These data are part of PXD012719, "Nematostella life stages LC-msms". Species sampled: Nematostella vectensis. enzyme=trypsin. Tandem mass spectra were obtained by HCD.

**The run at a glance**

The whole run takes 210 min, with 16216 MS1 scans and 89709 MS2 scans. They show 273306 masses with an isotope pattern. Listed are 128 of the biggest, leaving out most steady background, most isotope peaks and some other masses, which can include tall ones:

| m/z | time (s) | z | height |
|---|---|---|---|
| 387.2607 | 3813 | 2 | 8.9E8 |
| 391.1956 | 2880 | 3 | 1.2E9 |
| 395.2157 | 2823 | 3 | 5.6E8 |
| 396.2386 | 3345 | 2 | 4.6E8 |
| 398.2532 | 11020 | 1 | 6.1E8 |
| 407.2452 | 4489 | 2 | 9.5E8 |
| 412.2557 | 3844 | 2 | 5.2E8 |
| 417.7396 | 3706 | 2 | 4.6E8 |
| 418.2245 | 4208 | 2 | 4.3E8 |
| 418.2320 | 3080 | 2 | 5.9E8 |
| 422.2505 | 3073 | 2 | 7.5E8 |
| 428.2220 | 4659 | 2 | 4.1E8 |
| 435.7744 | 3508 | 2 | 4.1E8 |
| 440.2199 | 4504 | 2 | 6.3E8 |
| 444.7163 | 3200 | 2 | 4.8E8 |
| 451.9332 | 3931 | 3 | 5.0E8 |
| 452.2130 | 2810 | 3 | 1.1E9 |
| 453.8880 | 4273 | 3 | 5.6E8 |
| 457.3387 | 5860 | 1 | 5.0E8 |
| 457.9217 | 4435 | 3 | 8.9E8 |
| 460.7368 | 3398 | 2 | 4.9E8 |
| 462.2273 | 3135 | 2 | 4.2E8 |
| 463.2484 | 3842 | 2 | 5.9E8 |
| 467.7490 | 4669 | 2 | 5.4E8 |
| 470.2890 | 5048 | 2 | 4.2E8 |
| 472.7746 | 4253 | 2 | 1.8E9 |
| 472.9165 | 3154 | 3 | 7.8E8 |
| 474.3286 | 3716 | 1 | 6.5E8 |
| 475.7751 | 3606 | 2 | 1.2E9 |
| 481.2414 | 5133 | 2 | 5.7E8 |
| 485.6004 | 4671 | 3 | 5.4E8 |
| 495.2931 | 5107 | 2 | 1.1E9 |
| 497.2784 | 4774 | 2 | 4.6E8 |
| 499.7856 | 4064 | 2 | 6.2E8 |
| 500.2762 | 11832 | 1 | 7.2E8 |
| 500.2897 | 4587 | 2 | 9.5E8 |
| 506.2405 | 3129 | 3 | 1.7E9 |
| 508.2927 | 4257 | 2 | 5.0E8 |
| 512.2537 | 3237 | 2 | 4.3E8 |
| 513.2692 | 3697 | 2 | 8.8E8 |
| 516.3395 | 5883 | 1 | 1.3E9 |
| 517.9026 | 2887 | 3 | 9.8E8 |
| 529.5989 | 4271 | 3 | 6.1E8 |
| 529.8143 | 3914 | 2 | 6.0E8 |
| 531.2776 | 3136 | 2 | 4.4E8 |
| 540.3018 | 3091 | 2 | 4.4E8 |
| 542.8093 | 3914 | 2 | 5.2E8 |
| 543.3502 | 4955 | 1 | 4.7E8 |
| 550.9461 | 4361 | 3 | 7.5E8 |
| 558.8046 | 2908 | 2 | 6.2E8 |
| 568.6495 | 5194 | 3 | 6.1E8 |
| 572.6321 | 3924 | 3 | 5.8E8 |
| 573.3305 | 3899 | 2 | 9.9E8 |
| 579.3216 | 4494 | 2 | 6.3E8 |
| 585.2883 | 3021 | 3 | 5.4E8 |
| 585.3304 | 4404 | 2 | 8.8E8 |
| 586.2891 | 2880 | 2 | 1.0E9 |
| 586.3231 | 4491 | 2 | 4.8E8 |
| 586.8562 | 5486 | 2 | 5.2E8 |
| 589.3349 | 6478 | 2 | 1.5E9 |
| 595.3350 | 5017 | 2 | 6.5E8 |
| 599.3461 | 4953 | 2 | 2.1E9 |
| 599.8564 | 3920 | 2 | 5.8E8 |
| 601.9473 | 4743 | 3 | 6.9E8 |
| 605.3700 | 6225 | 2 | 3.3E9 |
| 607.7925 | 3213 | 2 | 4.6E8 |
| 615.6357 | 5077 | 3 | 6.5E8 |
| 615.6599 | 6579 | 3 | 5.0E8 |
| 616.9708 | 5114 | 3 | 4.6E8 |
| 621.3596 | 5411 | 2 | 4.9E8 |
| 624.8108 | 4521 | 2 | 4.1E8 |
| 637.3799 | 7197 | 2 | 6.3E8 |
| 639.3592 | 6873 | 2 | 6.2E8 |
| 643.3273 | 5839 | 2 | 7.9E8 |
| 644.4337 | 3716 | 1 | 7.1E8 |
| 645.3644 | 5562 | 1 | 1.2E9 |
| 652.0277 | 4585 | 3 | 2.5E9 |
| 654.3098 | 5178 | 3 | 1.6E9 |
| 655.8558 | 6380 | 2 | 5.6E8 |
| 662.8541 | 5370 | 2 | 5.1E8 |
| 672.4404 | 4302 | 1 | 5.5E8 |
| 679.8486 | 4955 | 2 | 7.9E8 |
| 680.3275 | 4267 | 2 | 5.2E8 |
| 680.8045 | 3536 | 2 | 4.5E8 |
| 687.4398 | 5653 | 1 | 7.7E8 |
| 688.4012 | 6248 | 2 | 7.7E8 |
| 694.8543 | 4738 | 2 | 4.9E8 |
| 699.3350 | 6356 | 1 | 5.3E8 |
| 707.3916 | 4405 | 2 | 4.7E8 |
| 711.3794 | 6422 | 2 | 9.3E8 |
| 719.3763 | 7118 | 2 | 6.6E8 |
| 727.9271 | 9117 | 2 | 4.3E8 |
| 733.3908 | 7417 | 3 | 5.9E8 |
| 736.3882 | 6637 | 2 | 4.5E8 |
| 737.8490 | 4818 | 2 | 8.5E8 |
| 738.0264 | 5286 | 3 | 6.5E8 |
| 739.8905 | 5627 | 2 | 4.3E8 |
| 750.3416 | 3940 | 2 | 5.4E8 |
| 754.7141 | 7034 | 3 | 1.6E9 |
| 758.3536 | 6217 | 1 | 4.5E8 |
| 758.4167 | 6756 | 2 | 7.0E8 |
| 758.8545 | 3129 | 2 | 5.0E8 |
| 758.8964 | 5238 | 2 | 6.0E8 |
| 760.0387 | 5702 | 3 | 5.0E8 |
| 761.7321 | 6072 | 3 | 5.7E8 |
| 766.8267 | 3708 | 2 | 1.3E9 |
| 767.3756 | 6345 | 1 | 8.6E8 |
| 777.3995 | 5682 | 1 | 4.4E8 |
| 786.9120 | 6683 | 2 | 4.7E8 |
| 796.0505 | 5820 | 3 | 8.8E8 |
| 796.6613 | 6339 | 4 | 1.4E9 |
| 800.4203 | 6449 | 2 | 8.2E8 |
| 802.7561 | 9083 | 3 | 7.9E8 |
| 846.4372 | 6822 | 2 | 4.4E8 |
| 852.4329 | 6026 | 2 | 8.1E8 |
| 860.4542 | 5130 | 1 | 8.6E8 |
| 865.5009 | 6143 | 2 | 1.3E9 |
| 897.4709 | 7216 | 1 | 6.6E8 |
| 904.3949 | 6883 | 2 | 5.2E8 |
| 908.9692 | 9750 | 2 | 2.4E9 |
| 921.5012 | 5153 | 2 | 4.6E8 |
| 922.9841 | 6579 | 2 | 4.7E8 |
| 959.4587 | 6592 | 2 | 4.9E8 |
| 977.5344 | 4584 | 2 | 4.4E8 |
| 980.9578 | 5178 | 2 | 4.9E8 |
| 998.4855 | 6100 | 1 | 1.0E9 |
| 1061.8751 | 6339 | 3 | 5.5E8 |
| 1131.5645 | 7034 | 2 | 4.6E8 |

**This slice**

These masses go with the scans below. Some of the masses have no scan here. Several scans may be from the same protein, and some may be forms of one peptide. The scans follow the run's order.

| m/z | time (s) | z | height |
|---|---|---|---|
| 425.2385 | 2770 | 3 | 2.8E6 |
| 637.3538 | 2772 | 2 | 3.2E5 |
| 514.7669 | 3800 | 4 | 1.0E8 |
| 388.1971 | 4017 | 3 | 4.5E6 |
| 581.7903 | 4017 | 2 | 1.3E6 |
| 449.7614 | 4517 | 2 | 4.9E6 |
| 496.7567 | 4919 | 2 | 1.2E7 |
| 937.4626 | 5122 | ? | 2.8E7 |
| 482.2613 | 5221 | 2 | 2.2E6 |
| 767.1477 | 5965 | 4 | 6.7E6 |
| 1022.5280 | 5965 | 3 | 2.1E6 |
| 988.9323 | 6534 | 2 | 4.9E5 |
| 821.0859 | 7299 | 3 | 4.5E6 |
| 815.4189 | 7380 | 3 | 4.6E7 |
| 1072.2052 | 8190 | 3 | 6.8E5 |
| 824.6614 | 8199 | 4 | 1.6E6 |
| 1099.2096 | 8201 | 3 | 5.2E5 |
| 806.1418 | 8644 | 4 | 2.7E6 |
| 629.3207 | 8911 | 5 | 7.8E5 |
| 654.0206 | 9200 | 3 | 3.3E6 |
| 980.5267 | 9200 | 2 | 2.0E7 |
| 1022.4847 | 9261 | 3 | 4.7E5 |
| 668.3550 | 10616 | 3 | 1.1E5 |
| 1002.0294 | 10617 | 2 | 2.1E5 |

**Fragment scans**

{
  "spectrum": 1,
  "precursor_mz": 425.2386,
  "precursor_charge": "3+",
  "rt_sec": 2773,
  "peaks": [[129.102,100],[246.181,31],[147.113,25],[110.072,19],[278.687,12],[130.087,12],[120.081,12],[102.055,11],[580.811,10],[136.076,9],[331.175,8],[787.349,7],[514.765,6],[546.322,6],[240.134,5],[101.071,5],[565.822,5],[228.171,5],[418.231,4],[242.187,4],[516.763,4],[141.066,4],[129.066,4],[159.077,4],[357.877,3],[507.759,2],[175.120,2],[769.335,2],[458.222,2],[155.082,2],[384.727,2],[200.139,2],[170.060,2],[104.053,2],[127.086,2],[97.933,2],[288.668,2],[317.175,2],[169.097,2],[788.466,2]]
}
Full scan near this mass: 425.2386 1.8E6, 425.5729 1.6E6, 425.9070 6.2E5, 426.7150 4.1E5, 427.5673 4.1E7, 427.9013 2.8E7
Sequence: LKEDIEKGDVK
Probability: 99%
Alternatives: none found
Source protein: Coatomer subunit beta (NEMVEDRAFT_v1g124098, A7SMS0)
Marked peaks: 102.055 is E immonium, 129.102 is y1-H2O, 130.087 is y1-NH3, 147.113 is y1, 228.171 is y2-H2O, 242.187 is b2, 246.181 is y2, 418.231 is y4, 507.759 is y9-H2O²⁺, 514.765 is b9²⁺, 516.763 is y9²⁺, 546.322 is y5, 580.811 is y10²⁺

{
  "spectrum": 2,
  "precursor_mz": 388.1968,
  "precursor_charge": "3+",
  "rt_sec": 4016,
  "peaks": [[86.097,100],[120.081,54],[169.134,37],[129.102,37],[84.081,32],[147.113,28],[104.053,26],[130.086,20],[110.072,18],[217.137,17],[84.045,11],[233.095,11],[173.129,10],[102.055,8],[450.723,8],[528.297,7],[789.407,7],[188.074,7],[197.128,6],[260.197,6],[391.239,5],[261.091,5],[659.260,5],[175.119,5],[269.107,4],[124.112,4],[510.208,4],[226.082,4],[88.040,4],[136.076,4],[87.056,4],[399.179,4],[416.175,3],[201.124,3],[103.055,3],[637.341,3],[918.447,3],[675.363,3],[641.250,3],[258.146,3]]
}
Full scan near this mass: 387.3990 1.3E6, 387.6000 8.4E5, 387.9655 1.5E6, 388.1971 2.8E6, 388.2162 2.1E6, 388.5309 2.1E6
Sequence: LMENFHMIK
Probability: 99%
Alternatives: none found
Source protein: Coatomer subunit beta (NEMVEDRAFT_v1g124098, A7SMS0)
Marked peaks: 84.045 is E-H2O immonium, 84.081 is K-NH3 immonium, 86.097 is L/I immonium, 87.056 is N immonium, 102.055 is E immonium, 104.053 is M immonium, 110.072 is H immonium, 120.081 is F immonium, 129.102 is y1-H2O, 130.086 is y1-NH3, 147.113 is y1, 217.137 is a2, 233.095 is int. ME-CO, 260.197 is y2, 261.091 is int. ME, 269.107 is int. HM, 391.239 is y3, 399.179 is int. NFH, 416.175 is int. FHM, 450.723 is y7-H2O²⁺, 528.297 is y4, 675.363 is y5, 789.407 is y6, 918.447 is y7

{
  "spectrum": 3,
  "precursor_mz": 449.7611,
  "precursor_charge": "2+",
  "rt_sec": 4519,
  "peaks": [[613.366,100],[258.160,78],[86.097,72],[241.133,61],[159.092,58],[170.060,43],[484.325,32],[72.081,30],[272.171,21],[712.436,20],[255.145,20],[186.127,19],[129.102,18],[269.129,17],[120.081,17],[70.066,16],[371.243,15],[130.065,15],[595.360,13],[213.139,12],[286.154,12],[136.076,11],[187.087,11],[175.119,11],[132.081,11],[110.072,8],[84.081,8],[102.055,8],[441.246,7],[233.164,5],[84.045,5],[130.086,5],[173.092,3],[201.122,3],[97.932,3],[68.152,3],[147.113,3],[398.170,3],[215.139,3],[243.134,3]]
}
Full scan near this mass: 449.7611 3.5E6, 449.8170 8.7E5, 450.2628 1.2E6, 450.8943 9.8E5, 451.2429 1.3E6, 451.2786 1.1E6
Sequence: WVEIVPR
Probability: 99%
Alternatives: none found
Source protein: Allantoate amidinohydrolase (NEMVEDRAFT_v1g235970, A7SUH3)
Marked peaks: 70.066 is P immonium, 72.081 is V immonium, 84.045 is E-H2O immonium, 86.097 is L/I immonium, 102.055 is E immonium, 159.092 is W immonium, 175.119 is y1, 215.139 is int. EI-CO, 243.134 is int. EI, 255.145 is y2-NH3, 258.160 is a2, 272.171 is y2, 286.154 is b2, 371.243 is y3, 441.246 is prec-NH3²⁺, 484.325 is y4, 595.360 is y5-H2O, 613.366 is y5, 712.436 is y6

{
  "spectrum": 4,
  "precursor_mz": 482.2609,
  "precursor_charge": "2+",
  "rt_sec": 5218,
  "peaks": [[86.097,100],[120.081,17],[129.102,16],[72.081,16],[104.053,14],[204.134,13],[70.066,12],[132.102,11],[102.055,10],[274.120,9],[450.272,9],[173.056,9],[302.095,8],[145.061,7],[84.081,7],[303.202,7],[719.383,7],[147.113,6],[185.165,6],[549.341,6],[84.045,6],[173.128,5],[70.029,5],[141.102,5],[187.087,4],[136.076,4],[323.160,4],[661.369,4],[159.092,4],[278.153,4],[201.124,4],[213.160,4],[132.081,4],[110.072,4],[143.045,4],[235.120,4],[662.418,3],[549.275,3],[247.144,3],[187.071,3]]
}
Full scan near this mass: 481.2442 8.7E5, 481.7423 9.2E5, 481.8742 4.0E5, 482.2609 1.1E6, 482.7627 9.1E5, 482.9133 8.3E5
Sequence: GLDEVFGVK
Probability: 95%
Alternatives: none found
Source protein: Leucine-rich repeat-containing protein 63 (NEMVEDRAFT_v1g243936, A7SAC1)
Marked peaks: 72.081 is V immonium, 84.045 is E-H2O immonium, 84.081 is K-NH3 immonium, 86.097 is L/I immonium, 102.055 is E immonium, 120.081 is F immonium, 129.102 is y1-H2O, 147.113 is y1, 247.144 is int. VF, 303.202 is y3, 450.272 is y4, 549.341 is y5

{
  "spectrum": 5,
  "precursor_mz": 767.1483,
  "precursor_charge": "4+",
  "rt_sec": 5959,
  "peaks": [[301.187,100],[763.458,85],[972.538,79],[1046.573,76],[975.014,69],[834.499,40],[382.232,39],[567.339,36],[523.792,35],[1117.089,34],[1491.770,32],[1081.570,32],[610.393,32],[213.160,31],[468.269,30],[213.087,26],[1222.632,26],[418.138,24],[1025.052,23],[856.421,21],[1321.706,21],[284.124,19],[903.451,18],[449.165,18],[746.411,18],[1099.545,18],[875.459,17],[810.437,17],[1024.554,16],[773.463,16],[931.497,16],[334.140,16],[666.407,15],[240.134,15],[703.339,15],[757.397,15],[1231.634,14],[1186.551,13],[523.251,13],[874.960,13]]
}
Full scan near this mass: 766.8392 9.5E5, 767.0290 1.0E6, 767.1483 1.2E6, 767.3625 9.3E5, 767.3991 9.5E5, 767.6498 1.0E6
Sequence: SIFGEDALANVSIEKPYGQPDAPVVGHVR
Probability: 99%
Alternatives: none found
Source protein: Coatomer subunit beta (NEMVEDRAFT_v1g124098, A7SMS0)
Marked peaks: 213.087 is int. PD, 284.124 is int. PDA, 334.140 is int. FGE, 382.232 is y7²⁺, 449.165 is int. FGED, 468.269 is y4, 523.792 is y10²⁺, 567.339 is y5, 666.407 is y6, 763.458 is y7, 810.437 is y15²⁺, 834.499 is y8, 874.960 is y16²⁺, 875.459 is y16²⁺ iso1, 931.497 is y17²⁺, 975.014 is y18²⁺, 1024.554 is y19²⁺, 1025.052 is y19²⁺ iso1, 1046.573 is y10, 1081.570 is y20²⁺, 1099.545 is b11-H2O, 1117.089 is y21²⁺, 1491.770 is y14

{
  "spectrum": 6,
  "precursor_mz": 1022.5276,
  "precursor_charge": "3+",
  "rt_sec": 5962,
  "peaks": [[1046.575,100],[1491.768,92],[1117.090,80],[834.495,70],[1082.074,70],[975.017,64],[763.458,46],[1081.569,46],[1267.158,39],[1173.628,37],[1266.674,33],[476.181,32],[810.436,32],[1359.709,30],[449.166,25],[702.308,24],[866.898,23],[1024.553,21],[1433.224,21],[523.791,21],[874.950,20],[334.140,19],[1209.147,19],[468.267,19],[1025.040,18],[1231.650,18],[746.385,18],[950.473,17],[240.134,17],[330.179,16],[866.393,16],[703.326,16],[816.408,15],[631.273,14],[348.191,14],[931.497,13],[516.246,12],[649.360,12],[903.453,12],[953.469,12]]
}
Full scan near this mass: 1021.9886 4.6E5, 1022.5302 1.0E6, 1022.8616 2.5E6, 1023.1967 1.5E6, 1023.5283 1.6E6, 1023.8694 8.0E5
The same neutral mass as scan 5, at another charge and at about the same time. The peaks in common include scan 5's y14, y15²⁺, y16²⁺, y17²⁺, y18²⁺, y19²⁺, y20²⁺ and y21²⁺.
Sequence: SIFGEDALANVSIEKPYGQPDAPVVGHVR
Probability: 99%
Alternatives: none found
Source protein: Coatomer subunit beta (NEMVEDRAFT_v1g124098, A7SMS0)
Marked peaks: 330.179 is b3-H2O, 334.140 is int. FGE, 348.191 is b3, 449.166 is int. FGED, 468.267 is y4, 516.246 is b5-H2O, 523.791 is y10²⁺, 631.273 is b6-H2O, 702.308 is b7-H2O, 746.385 is y14²⁺, 763.458 is y7, 810.436 is y15²⁺, 834.495 is y8, 874.950 is y16²⁺, 931.497 is y17²⁺, 975.017 is y18²⁺, 1024.553 is y19²⁺, 1046.575 is y10, 1081.569 is y20²⁺, 1082.074 is y20²⁺ iso1, 1117.090 is y21²⁺, 1173.628 is y22²⁺, 1209.147 is y23²⁺, 1231.650 is y12, 1266.674 is y24²⁺, 1359.709 is y26²⁺, 1433.224 is y27²⁺, 1491.768 is y14

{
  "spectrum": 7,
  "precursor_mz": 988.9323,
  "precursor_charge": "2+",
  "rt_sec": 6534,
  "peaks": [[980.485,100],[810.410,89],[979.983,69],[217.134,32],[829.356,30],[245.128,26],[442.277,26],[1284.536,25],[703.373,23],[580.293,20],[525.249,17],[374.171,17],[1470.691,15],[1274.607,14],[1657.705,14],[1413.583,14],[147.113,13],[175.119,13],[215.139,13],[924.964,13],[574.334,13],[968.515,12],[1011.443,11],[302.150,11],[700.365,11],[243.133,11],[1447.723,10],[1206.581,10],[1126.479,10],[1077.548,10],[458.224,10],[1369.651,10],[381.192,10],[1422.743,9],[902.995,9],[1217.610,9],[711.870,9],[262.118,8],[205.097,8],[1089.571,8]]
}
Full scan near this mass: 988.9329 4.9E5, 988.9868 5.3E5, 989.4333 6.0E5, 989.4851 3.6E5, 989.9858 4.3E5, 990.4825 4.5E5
Sequence: ATFPFEGTDEDEIC[Carbamidomethyl]FAK
Probability: 90%
Alternatives: none found
Source protein: Rho guanine nucleotide exchange factor 7 (NEMVEDRAFT_v1g245940, A7SKW6)
Marked peaks: 147.113 is y1, 302.150 is b3-H2O, 525.249 is y4, 829.356 is y14²⁺, 1011.443 is y8, 1126.479 is y9, 1284.536 is y11, 1413.583 is y12, 1657.705 is y14

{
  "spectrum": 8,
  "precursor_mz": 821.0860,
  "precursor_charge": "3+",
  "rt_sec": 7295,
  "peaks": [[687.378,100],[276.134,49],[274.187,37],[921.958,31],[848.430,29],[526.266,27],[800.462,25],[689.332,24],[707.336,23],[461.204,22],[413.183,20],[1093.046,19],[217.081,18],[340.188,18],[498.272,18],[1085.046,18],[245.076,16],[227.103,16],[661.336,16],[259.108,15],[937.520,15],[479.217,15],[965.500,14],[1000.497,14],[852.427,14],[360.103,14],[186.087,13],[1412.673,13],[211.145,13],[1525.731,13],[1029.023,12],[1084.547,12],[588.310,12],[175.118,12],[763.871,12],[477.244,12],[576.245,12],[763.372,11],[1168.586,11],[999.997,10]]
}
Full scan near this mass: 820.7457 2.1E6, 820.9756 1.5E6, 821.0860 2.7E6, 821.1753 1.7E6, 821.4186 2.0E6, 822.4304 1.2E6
Sequence: FQQTLFGILDEC[Carbamidomethyl]AHLPLSSQR isolated at M+1
Probability: 99%
Alternatives: none found
Source protein: Rho guanine nucleotide exchange factor 7 (NEMVEDRAFT_v1g245940, A7SKW6)
Marked peaks: 175.118 is y1, 211.145 is int. LP, 217.081 is int. DE-CO, 245.076 is int. DE, 259.108 is b2-NH3, 276.134 is b2, 477.244 is y4, 687.378 is y6, 763.372 is y13²⁺, 763.871 is y13²⁺ iso1, 800.462 is y7, 848.430 is y15²⁺, 921.958 is y16²⁺, 937.520 is y8, 1029.023 is y18²⁺, 1084.547 is y19-NH3²⁺, 1085.046 is y19-NH3²⁺ iso1, 1093.046 is y19²⁺, 1168.586 is y10, 1412.673 is y12, 1525.731 is y13

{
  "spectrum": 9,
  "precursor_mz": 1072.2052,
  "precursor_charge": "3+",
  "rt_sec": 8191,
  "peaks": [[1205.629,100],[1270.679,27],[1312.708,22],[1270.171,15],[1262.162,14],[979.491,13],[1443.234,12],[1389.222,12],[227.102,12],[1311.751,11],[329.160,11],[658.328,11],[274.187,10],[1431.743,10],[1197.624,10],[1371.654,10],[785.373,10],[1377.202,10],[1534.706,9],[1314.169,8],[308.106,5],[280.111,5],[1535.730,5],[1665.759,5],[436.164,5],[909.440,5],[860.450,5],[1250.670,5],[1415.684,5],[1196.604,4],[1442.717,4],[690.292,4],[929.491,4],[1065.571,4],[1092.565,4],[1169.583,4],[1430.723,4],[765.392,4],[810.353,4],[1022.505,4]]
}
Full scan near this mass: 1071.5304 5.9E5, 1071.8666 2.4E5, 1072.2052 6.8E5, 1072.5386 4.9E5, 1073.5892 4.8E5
Sequence: AAWMETLPELLGQSGVSPTLSDRSPWEVR isolated at M+2
Probability: 90%
Alternatives: none found
Source protein: Rho guanine nucleotide exchange factor 7 (NEMVEDRAFT_v1g245940, A7SKW6)
Marked peaks: 227.102 is int. PE, 274.187 is y2, 329.160 is b3, 690.292 is b6, 765.392 is y13²⁺, 785.373 is b7-H2O, 929.491 is y7, 979.491 is y18²⁺, 1092.565 is y20²⁺, 1196.604 is y22-H2O²⁺, 1205.629 is y22²⁺, 1262.162 is y23²⁺, 1312.708 is y24²⁺, 1377.202 is y25²⁺, 1442.717 is y12

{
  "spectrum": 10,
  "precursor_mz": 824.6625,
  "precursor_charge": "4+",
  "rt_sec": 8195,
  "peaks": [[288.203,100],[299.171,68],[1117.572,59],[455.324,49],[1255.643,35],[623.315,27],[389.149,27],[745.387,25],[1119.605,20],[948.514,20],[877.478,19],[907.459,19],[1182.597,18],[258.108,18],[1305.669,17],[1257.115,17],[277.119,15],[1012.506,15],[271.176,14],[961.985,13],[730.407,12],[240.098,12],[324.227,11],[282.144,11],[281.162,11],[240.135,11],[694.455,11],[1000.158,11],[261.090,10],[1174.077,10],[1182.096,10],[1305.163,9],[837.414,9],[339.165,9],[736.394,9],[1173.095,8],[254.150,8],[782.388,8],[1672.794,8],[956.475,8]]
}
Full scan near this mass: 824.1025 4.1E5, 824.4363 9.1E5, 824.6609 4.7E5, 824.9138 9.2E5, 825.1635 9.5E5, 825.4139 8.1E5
Sequence: NALMEQVFEPLTHLC[Carbamidomethyl]QEHGLAFEVVDLR
Probability: 90%
Alternatives: none found
Source protein: NACHT domain-containing protein (NEMVEDRAFT_v1g94204, A7RUS0)
Marked peaks: 240.098 is int. EQ-H2O, 258.108 is int. EQ, 261.090 is int. ME, 271.176 is a3, 277.119 is int. FE, 281.162 is b3-H2O, 282.144 is b3-NH3, 288.203 is y2, 299.171 is b3, 389.149 is int. MEQ, 730.407 is y6, 745.387 is y19³⁺, 837.414 is y21³⁺, 877.478 is y7, 948.514 is y8, 961.985 is y16²⁺, 1012.506 is y17²⁺, 1117.572 is y19²⁺, 1173.095 is y20-H2O²⁺, 1182.096 is y20²⁺, 1182.597 is y20²⁺ iso1, 1305.163 is y22²⁺, 1305.669 is y22²⁺ iso1, 1672.794 is y14

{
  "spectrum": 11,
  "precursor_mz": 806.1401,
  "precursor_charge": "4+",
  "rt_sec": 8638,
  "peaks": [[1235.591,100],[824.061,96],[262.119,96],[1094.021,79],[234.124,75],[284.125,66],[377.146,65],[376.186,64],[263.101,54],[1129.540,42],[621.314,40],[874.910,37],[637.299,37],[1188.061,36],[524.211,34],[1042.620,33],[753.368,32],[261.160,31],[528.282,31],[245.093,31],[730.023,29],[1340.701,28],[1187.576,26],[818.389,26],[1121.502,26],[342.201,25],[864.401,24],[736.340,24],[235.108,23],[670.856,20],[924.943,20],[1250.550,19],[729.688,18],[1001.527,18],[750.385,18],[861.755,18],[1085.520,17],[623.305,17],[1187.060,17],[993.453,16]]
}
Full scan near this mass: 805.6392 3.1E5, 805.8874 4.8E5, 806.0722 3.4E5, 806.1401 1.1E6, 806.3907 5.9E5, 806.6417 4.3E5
Sequence: NFDFLIPDAPELVHTFLEQEQDASC[Carbamidomethyl]KR isolated at M+2
Probability: 99%
Alternatives: none found
Source protein: Coatomer subunit beta (NEMVEDRAFT_v1g124098, A7SMS0)
Marked peaks: 234.124 is a2, 235.108 is int. FD-CO, 245.093 is b2-NH3, 261.160 is int. FL, 262.119 is b2, 263.101 is int. FD, 284.125 is int. PDA, 342.201 is int. ELV, 376.186 is int. DFL, 377.146 is b3, 524.211 is b4, 621.314 is y5, 623.305 is int. PDAPEL, 637.299 is b5, 729.688 is y18³⁺, 730.023 is y18³⁺ iso1, 736.340 is y6, 750.385 is b6, 753.368 is y19³⁺, 824.061 is y21³⁺, 861.755 is y22³⁺, 864.401 is y7, 874.910 is y14²⁺, 1085.520 is y18-NH3²⁺, 1094.021 is y18²⁺, 1121.502 is y9, 1129.540 is y19²⁺, 1187.060 is y20²⁺, 1235.591 is y21²⁺, 1250.550 is y10

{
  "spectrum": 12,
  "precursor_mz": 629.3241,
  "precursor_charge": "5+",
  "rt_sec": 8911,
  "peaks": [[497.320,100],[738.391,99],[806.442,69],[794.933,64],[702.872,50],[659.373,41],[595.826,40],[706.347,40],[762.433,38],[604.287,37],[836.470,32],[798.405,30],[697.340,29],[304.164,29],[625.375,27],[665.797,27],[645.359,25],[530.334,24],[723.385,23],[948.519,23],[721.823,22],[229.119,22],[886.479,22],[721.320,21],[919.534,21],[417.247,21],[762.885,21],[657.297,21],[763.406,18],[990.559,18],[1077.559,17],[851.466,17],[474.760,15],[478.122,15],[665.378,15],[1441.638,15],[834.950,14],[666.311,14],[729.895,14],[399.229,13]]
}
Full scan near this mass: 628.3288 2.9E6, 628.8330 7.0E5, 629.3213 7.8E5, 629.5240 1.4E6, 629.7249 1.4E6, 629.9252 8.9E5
Sequence: IDILHMLSC[Carbamidomethyl]DDQLLADVLEWHQPPKR
Probability: 99%
Alternatives: none found
Source protein: NACHT domain-containing protein (NEMVEDRAFT_v1g94204, A7RUS0)
Marked peaks: 229.119 is b2, 474.760 is y7²⁺, 478.122 is int. SC[Carbamidomethyl]DD, 497.320 is y4, 595.826 is y9²⁺, 625.375 is y5, 645.359 is y10²⁺, 657.297 is b11²⁺, 702.872 is y11²⁺, 721.320 is b12²⁺, 721.823 is b12²⁺ iso1, 723.385 is b6, 738.391 is y12²⁺, 762.433 is y6, 794.933 is y13²⁺, 836.470 is b7, 851.466 is y14²⁺, 948.519 is y7, 1077.559 is y8, 1441.638 is b12

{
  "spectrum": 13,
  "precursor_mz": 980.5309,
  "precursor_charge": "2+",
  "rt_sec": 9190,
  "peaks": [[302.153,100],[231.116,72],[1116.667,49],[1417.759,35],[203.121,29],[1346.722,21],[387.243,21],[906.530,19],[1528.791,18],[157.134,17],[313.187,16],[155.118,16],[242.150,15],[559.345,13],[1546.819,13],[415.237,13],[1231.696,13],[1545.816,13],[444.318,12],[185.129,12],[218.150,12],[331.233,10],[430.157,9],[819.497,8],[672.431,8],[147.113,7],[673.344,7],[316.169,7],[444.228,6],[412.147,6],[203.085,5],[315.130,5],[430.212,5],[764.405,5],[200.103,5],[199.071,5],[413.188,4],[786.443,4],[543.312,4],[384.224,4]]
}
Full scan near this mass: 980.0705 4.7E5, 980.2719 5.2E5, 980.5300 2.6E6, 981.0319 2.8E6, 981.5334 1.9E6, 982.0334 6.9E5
Sequence: VMAIQADDPISFLDLLAK
Probability: 99%
Alternatives: none found
Source protein: Coatomer subunit beta (NEMVEDRAFT_v1g124098, A7SMS0)
Marked peaks: 147.113 is y1, 157.134 is int. AI-CO, 185.129 is int. AI, 200.103 is int. QA, 203.085 is int. MA, 203.121 is a2, 218.150 is y2, 231.116 is b2, 242.150 is int. IQ, 302.153 is b3, 313.187 is int. AIQ, 315.130 is int. QAD, 316.169 is int. MAI, 331.233 is y3, 384.224 is int. AIQA, 387.243 is a4, 415.237 is b4, 430.157 is int. QADD, 444.228 is int. MAIQ, 444.318 is y4, 559.345 is y5, 672.431 is y6, 764.405 is y14-H2O²⁺, 819.497 is y7, 906.530 is y8, 1116.667 is y10, 1231.696 is y11, 1346.722 is y12, 1417.759 is y13, 1528.791 is y14-NH3, 1545.816 is y14, 1546.819 is y14 iso1

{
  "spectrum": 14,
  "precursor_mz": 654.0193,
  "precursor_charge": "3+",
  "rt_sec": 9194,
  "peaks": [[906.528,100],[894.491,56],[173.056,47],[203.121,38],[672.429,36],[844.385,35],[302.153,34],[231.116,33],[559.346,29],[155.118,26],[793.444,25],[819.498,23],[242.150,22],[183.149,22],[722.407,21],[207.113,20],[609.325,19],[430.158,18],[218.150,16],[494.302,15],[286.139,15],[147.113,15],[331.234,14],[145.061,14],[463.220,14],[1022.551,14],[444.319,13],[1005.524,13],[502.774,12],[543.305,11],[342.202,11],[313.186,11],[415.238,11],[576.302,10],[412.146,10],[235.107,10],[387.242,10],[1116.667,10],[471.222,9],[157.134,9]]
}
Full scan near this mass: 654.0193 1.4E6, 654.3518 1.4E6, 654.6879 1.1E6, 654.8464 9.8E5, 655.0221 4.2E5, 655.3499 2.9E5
The same neutral mass as scan 13, in a different charge state and at about the same time. The peaks in common include that scan's y2, y3, y4, y5, y6, y7, y8 and y10.
Sequence: VMAIQADDPISFLDLLAK
Probability: 99%
Alternatives: none found
Source protein: Coatomer subunit beta (NEMVEDRAFT_v1g124098, A7SMS0)
Marked peaks: 147.113 is y1, 203.121 is a2, 207.113 is int. SF-CO, 218.150 is y2, 231.116 is b2, 235.107 is int. SF, 242.150 is int. IQ, 302.153 is b3, 313.186 is int. AIQ, 331.234 is y3, 342.202 is int. LDL, 387.242 is a4, 415.238 is b4, 430.158 is int. QADD, 444.319 is y4, 463.220 is int. SFLD, 559.346 is y5, 672.429 is y6, 819.498 is y7, 844.385 is b8, 906.528 is y8, 1116.667 is y10

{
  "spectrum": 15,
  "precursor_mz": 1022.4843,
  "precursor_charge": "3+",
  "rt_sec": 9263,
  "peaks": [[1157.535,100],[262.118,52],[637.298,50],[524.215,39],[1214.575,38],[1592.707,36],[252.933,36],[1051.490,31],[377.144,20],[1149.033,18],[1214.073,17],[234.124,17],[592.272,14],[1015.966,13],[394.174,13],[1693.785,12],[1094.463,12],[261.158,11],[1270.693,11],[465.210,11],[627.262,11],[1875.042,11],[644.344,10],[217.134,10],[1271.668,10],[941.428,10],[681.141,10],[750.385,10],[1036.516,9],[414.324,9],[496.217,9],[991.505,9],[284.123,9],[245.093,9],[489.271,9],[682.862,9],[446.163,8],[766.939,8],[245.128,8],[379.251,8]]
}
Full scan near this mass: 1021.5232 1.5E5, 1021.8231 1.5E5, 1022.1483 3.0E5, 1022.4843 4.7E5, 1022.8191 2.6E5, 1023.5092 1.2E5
Sequence: NFDFLIPDAPELVHTFLEQEQDASC[Carbamidomethyl]K isolated at M+2
Probability: 90%
Alternatives: none found
Source protein: Coatomer subunit beta (NEMVEDRAFT_v1g124098, A7SMS0)
Marked peaks: 234.124 is a2, 245.093 is b2-NH3, 261.158 is int. FL, 262.118 is b2, 284.123 is int. PDA, 377.144 is b3, 394.174 is y3, 465.210 is y4, 489.271 is int. DFLI, 496.217 is a4, 524.215 is b4, 637.298 is b5, 750.385 is b6, 1015.966 is y17²⁺, 1051.490 is y18²⁺, 1149.033 is y20-NH3²⁺, 1157.535 is y20²⁺, 1214.073 is y21²⁺, 1214.575 is y21²⁺ iso1, 1592.707 is y13

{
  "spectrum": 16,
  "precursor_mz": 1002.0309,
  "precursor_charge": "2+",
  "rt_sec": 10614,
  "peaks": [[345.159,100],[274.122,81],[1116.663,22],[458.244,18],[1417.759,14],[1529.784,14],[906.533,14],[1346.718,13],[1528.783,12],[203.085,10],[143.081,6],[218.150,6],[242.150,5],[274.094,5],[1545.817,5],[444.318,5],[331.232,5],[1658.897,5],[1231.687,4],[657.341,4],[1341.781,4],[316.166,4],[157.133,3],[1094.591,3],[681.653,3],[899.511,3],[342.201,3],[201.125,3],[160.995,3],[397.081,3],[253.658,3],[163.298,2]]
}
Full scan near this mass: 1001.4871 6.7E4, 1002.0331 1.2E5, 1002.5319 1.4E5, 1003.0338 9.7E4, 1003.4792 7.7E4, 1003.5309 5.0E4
Against scan 13, the neutral mass is about 43.00 Da heavier. Shared peaks include that scan's y3, y4, y8, y10, y11, y12, y13 and y14. Shifted by that mass: scan 13's b2 to 274.122, b3 to 345.159, b4 to 458.244.
Sequence: [Carbamyl]-VMAIQADDPISFLDLLAK
Probability: 85%
Alternatives: none found
Source protein: Coatomer subunit beta (NEMVEDRAFT_v1g124098, A7SMS0)
Marked peaks: 143.081 is b1, 201.125 is y2-NH3, 203.085 is int. MA, 218.150 is y2, 242.150 is int. IQ, 274.122 is b2, 316.166 is int. MAI, 331.232 is y3, 342.201 is int. LDL, 345.159 is b3, 444.318 is y4, 458.244 is b4, 657.341 is b6, 906.533 is y8, 1116.663 is y10, 1231.687 is y11, 1346.718 is y12, 1417.759 is y13, 1528.783 is y14-NH3, 1529.784 is y14-NH3 iso1, 1545.817 is y14, 1658.897 is y15

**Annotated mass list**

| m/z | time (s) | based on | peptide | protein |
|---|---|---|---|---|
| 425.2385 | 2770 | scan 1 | LKEDIEKGDVK | Coatomer subunit beta (A7SMS0) |
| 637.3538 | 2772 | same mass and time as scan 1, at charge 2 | LKEDIEKGDVK | Coatomer subunit beta (A7SMS0) |
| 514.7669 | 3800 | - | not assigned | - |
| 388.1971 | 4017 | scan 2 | LMENFHMIK | Coatomer subunit beta (A7SMS0) |
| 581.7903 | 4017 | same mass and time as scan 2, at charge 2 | LMENFHMIK | Coatomer subunit beta (A7SMS0) |
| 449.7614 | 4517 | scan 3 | WVEIVPR | Allantoate amidinohydrolase (A7SUH3) |
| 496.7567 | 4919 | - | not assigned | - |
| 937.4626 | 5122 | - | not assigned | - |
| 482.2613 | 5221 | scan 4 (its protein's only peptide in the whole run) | GLDEVFGVK | Leucine-rich repeat-containing protein 63 (A7SAC1) (rests on one peptide) |
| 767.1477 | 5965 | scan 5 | SIFGEDALANVSIEKPYGQPDAPVVGHVR | Coatomer subunit beta (A7SMS0) |
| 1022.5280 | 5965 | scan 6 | SIFGEDALANVSIEKPYGQPDAPVVGHVR | Coatomer subunit beta (A7SMS0) |
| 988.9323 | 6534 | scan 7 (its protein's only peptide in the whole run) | ATFPFEGTDEDEIC[Carbamidomethyl]FAK | Rho guanine nucleotide exchange factor 7 (A7SKW6) (rests on one peptide) |
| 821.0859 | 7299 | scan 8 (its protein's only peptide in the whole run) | FQQTLFGILDEC[Carbamidomethyl]AHLPLSSQR isolated at M+1 | Rho guanine nucleotide exchange factor 7 (A7SKW6) (rests on one peptide) |
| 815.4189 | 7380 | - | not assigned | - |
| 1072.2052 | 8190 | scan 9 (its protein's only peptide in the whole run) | AAWMETLPELLGQSGVSPTLSDRSPWEVR isolated at M+2 | Rho guanine nucleotide exchange factor 7 (A7SKW6) (rests on one peptide) |
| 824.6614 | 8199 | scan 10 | NALMEQVFEPLTHLC[Carbamidomethyl]QEHGLAFEVVDLR | NACHT domain-containing protein (A7RUS0) |
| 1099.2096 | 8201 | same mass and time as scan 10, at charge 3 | NALMEQVFEPLTHLC[Carbamidomethyl]QEHGLAFEVVDLR | NACHT domain-containing protein (A7RUS0) |
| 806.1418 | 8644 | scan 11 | NFDFLIPDAPELVHTFLEQEQDASC[Carbamidomethyl]KR isolated at M+2 | Coatomer subunit beta (A7SMS0) |
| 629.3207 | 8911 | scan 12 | IDILHMLSC[Carbamidomethyl]DDQLLADVLEWHQPPKR | NACHT domain-containing protein (A7RUS0) |
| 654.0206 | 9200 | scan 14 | VMAIQADDPISFLDLLAK | Coatomer subunit beta (A7SMS0) |
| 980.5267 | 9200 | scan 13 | VMAIQADDPISFLDLLAK | Coatomer subunit beta (A7SMS0) |
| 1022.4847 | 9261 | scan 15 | NFDFLIPDAPELVHTFLEQEQDASC[Carbamidomethyl]K isolated at M+2 | Coatomer subunit beta (A7SMS0) |
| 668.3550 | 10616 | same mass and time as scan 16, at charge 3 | [Carbamyl]-VMAIQADDPISFLDLLAK | Coatomer subunit beta (A7SMS0) |
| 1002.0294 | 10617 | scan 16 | [Carbamyl]-VMAIQADDPISFLDLLAK | Coatomer subunit beta (A7SMS0) |

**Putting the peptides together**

- Scans 1, 2, 5, 6, 11, 13, 14, 15 and 16: 6 peptides of Coatomer subunit beta (NEMVEDRAFT_v1g124098, A7SMS0). These scans cover residues 27-37, 166-192, 443-451, 669-686 and 905-933 of its 961 residues.
- Scans 7, 8 and 9: 3 peptides of Rho guanine nucleotide exchange factor 7 (NEMVEDRAFT_v1g245940, A7SKW6). These scans cover residues 178-194, 404-424 and 644-672 of its 1067 residues.
- Scans 10 and 12: 2 peptides of NACHT domain-containing protein (NEMVEDRAFT_v1g94204, A7RUS0). These scans cover residues 20-47 and 572-597 of its 631 residues.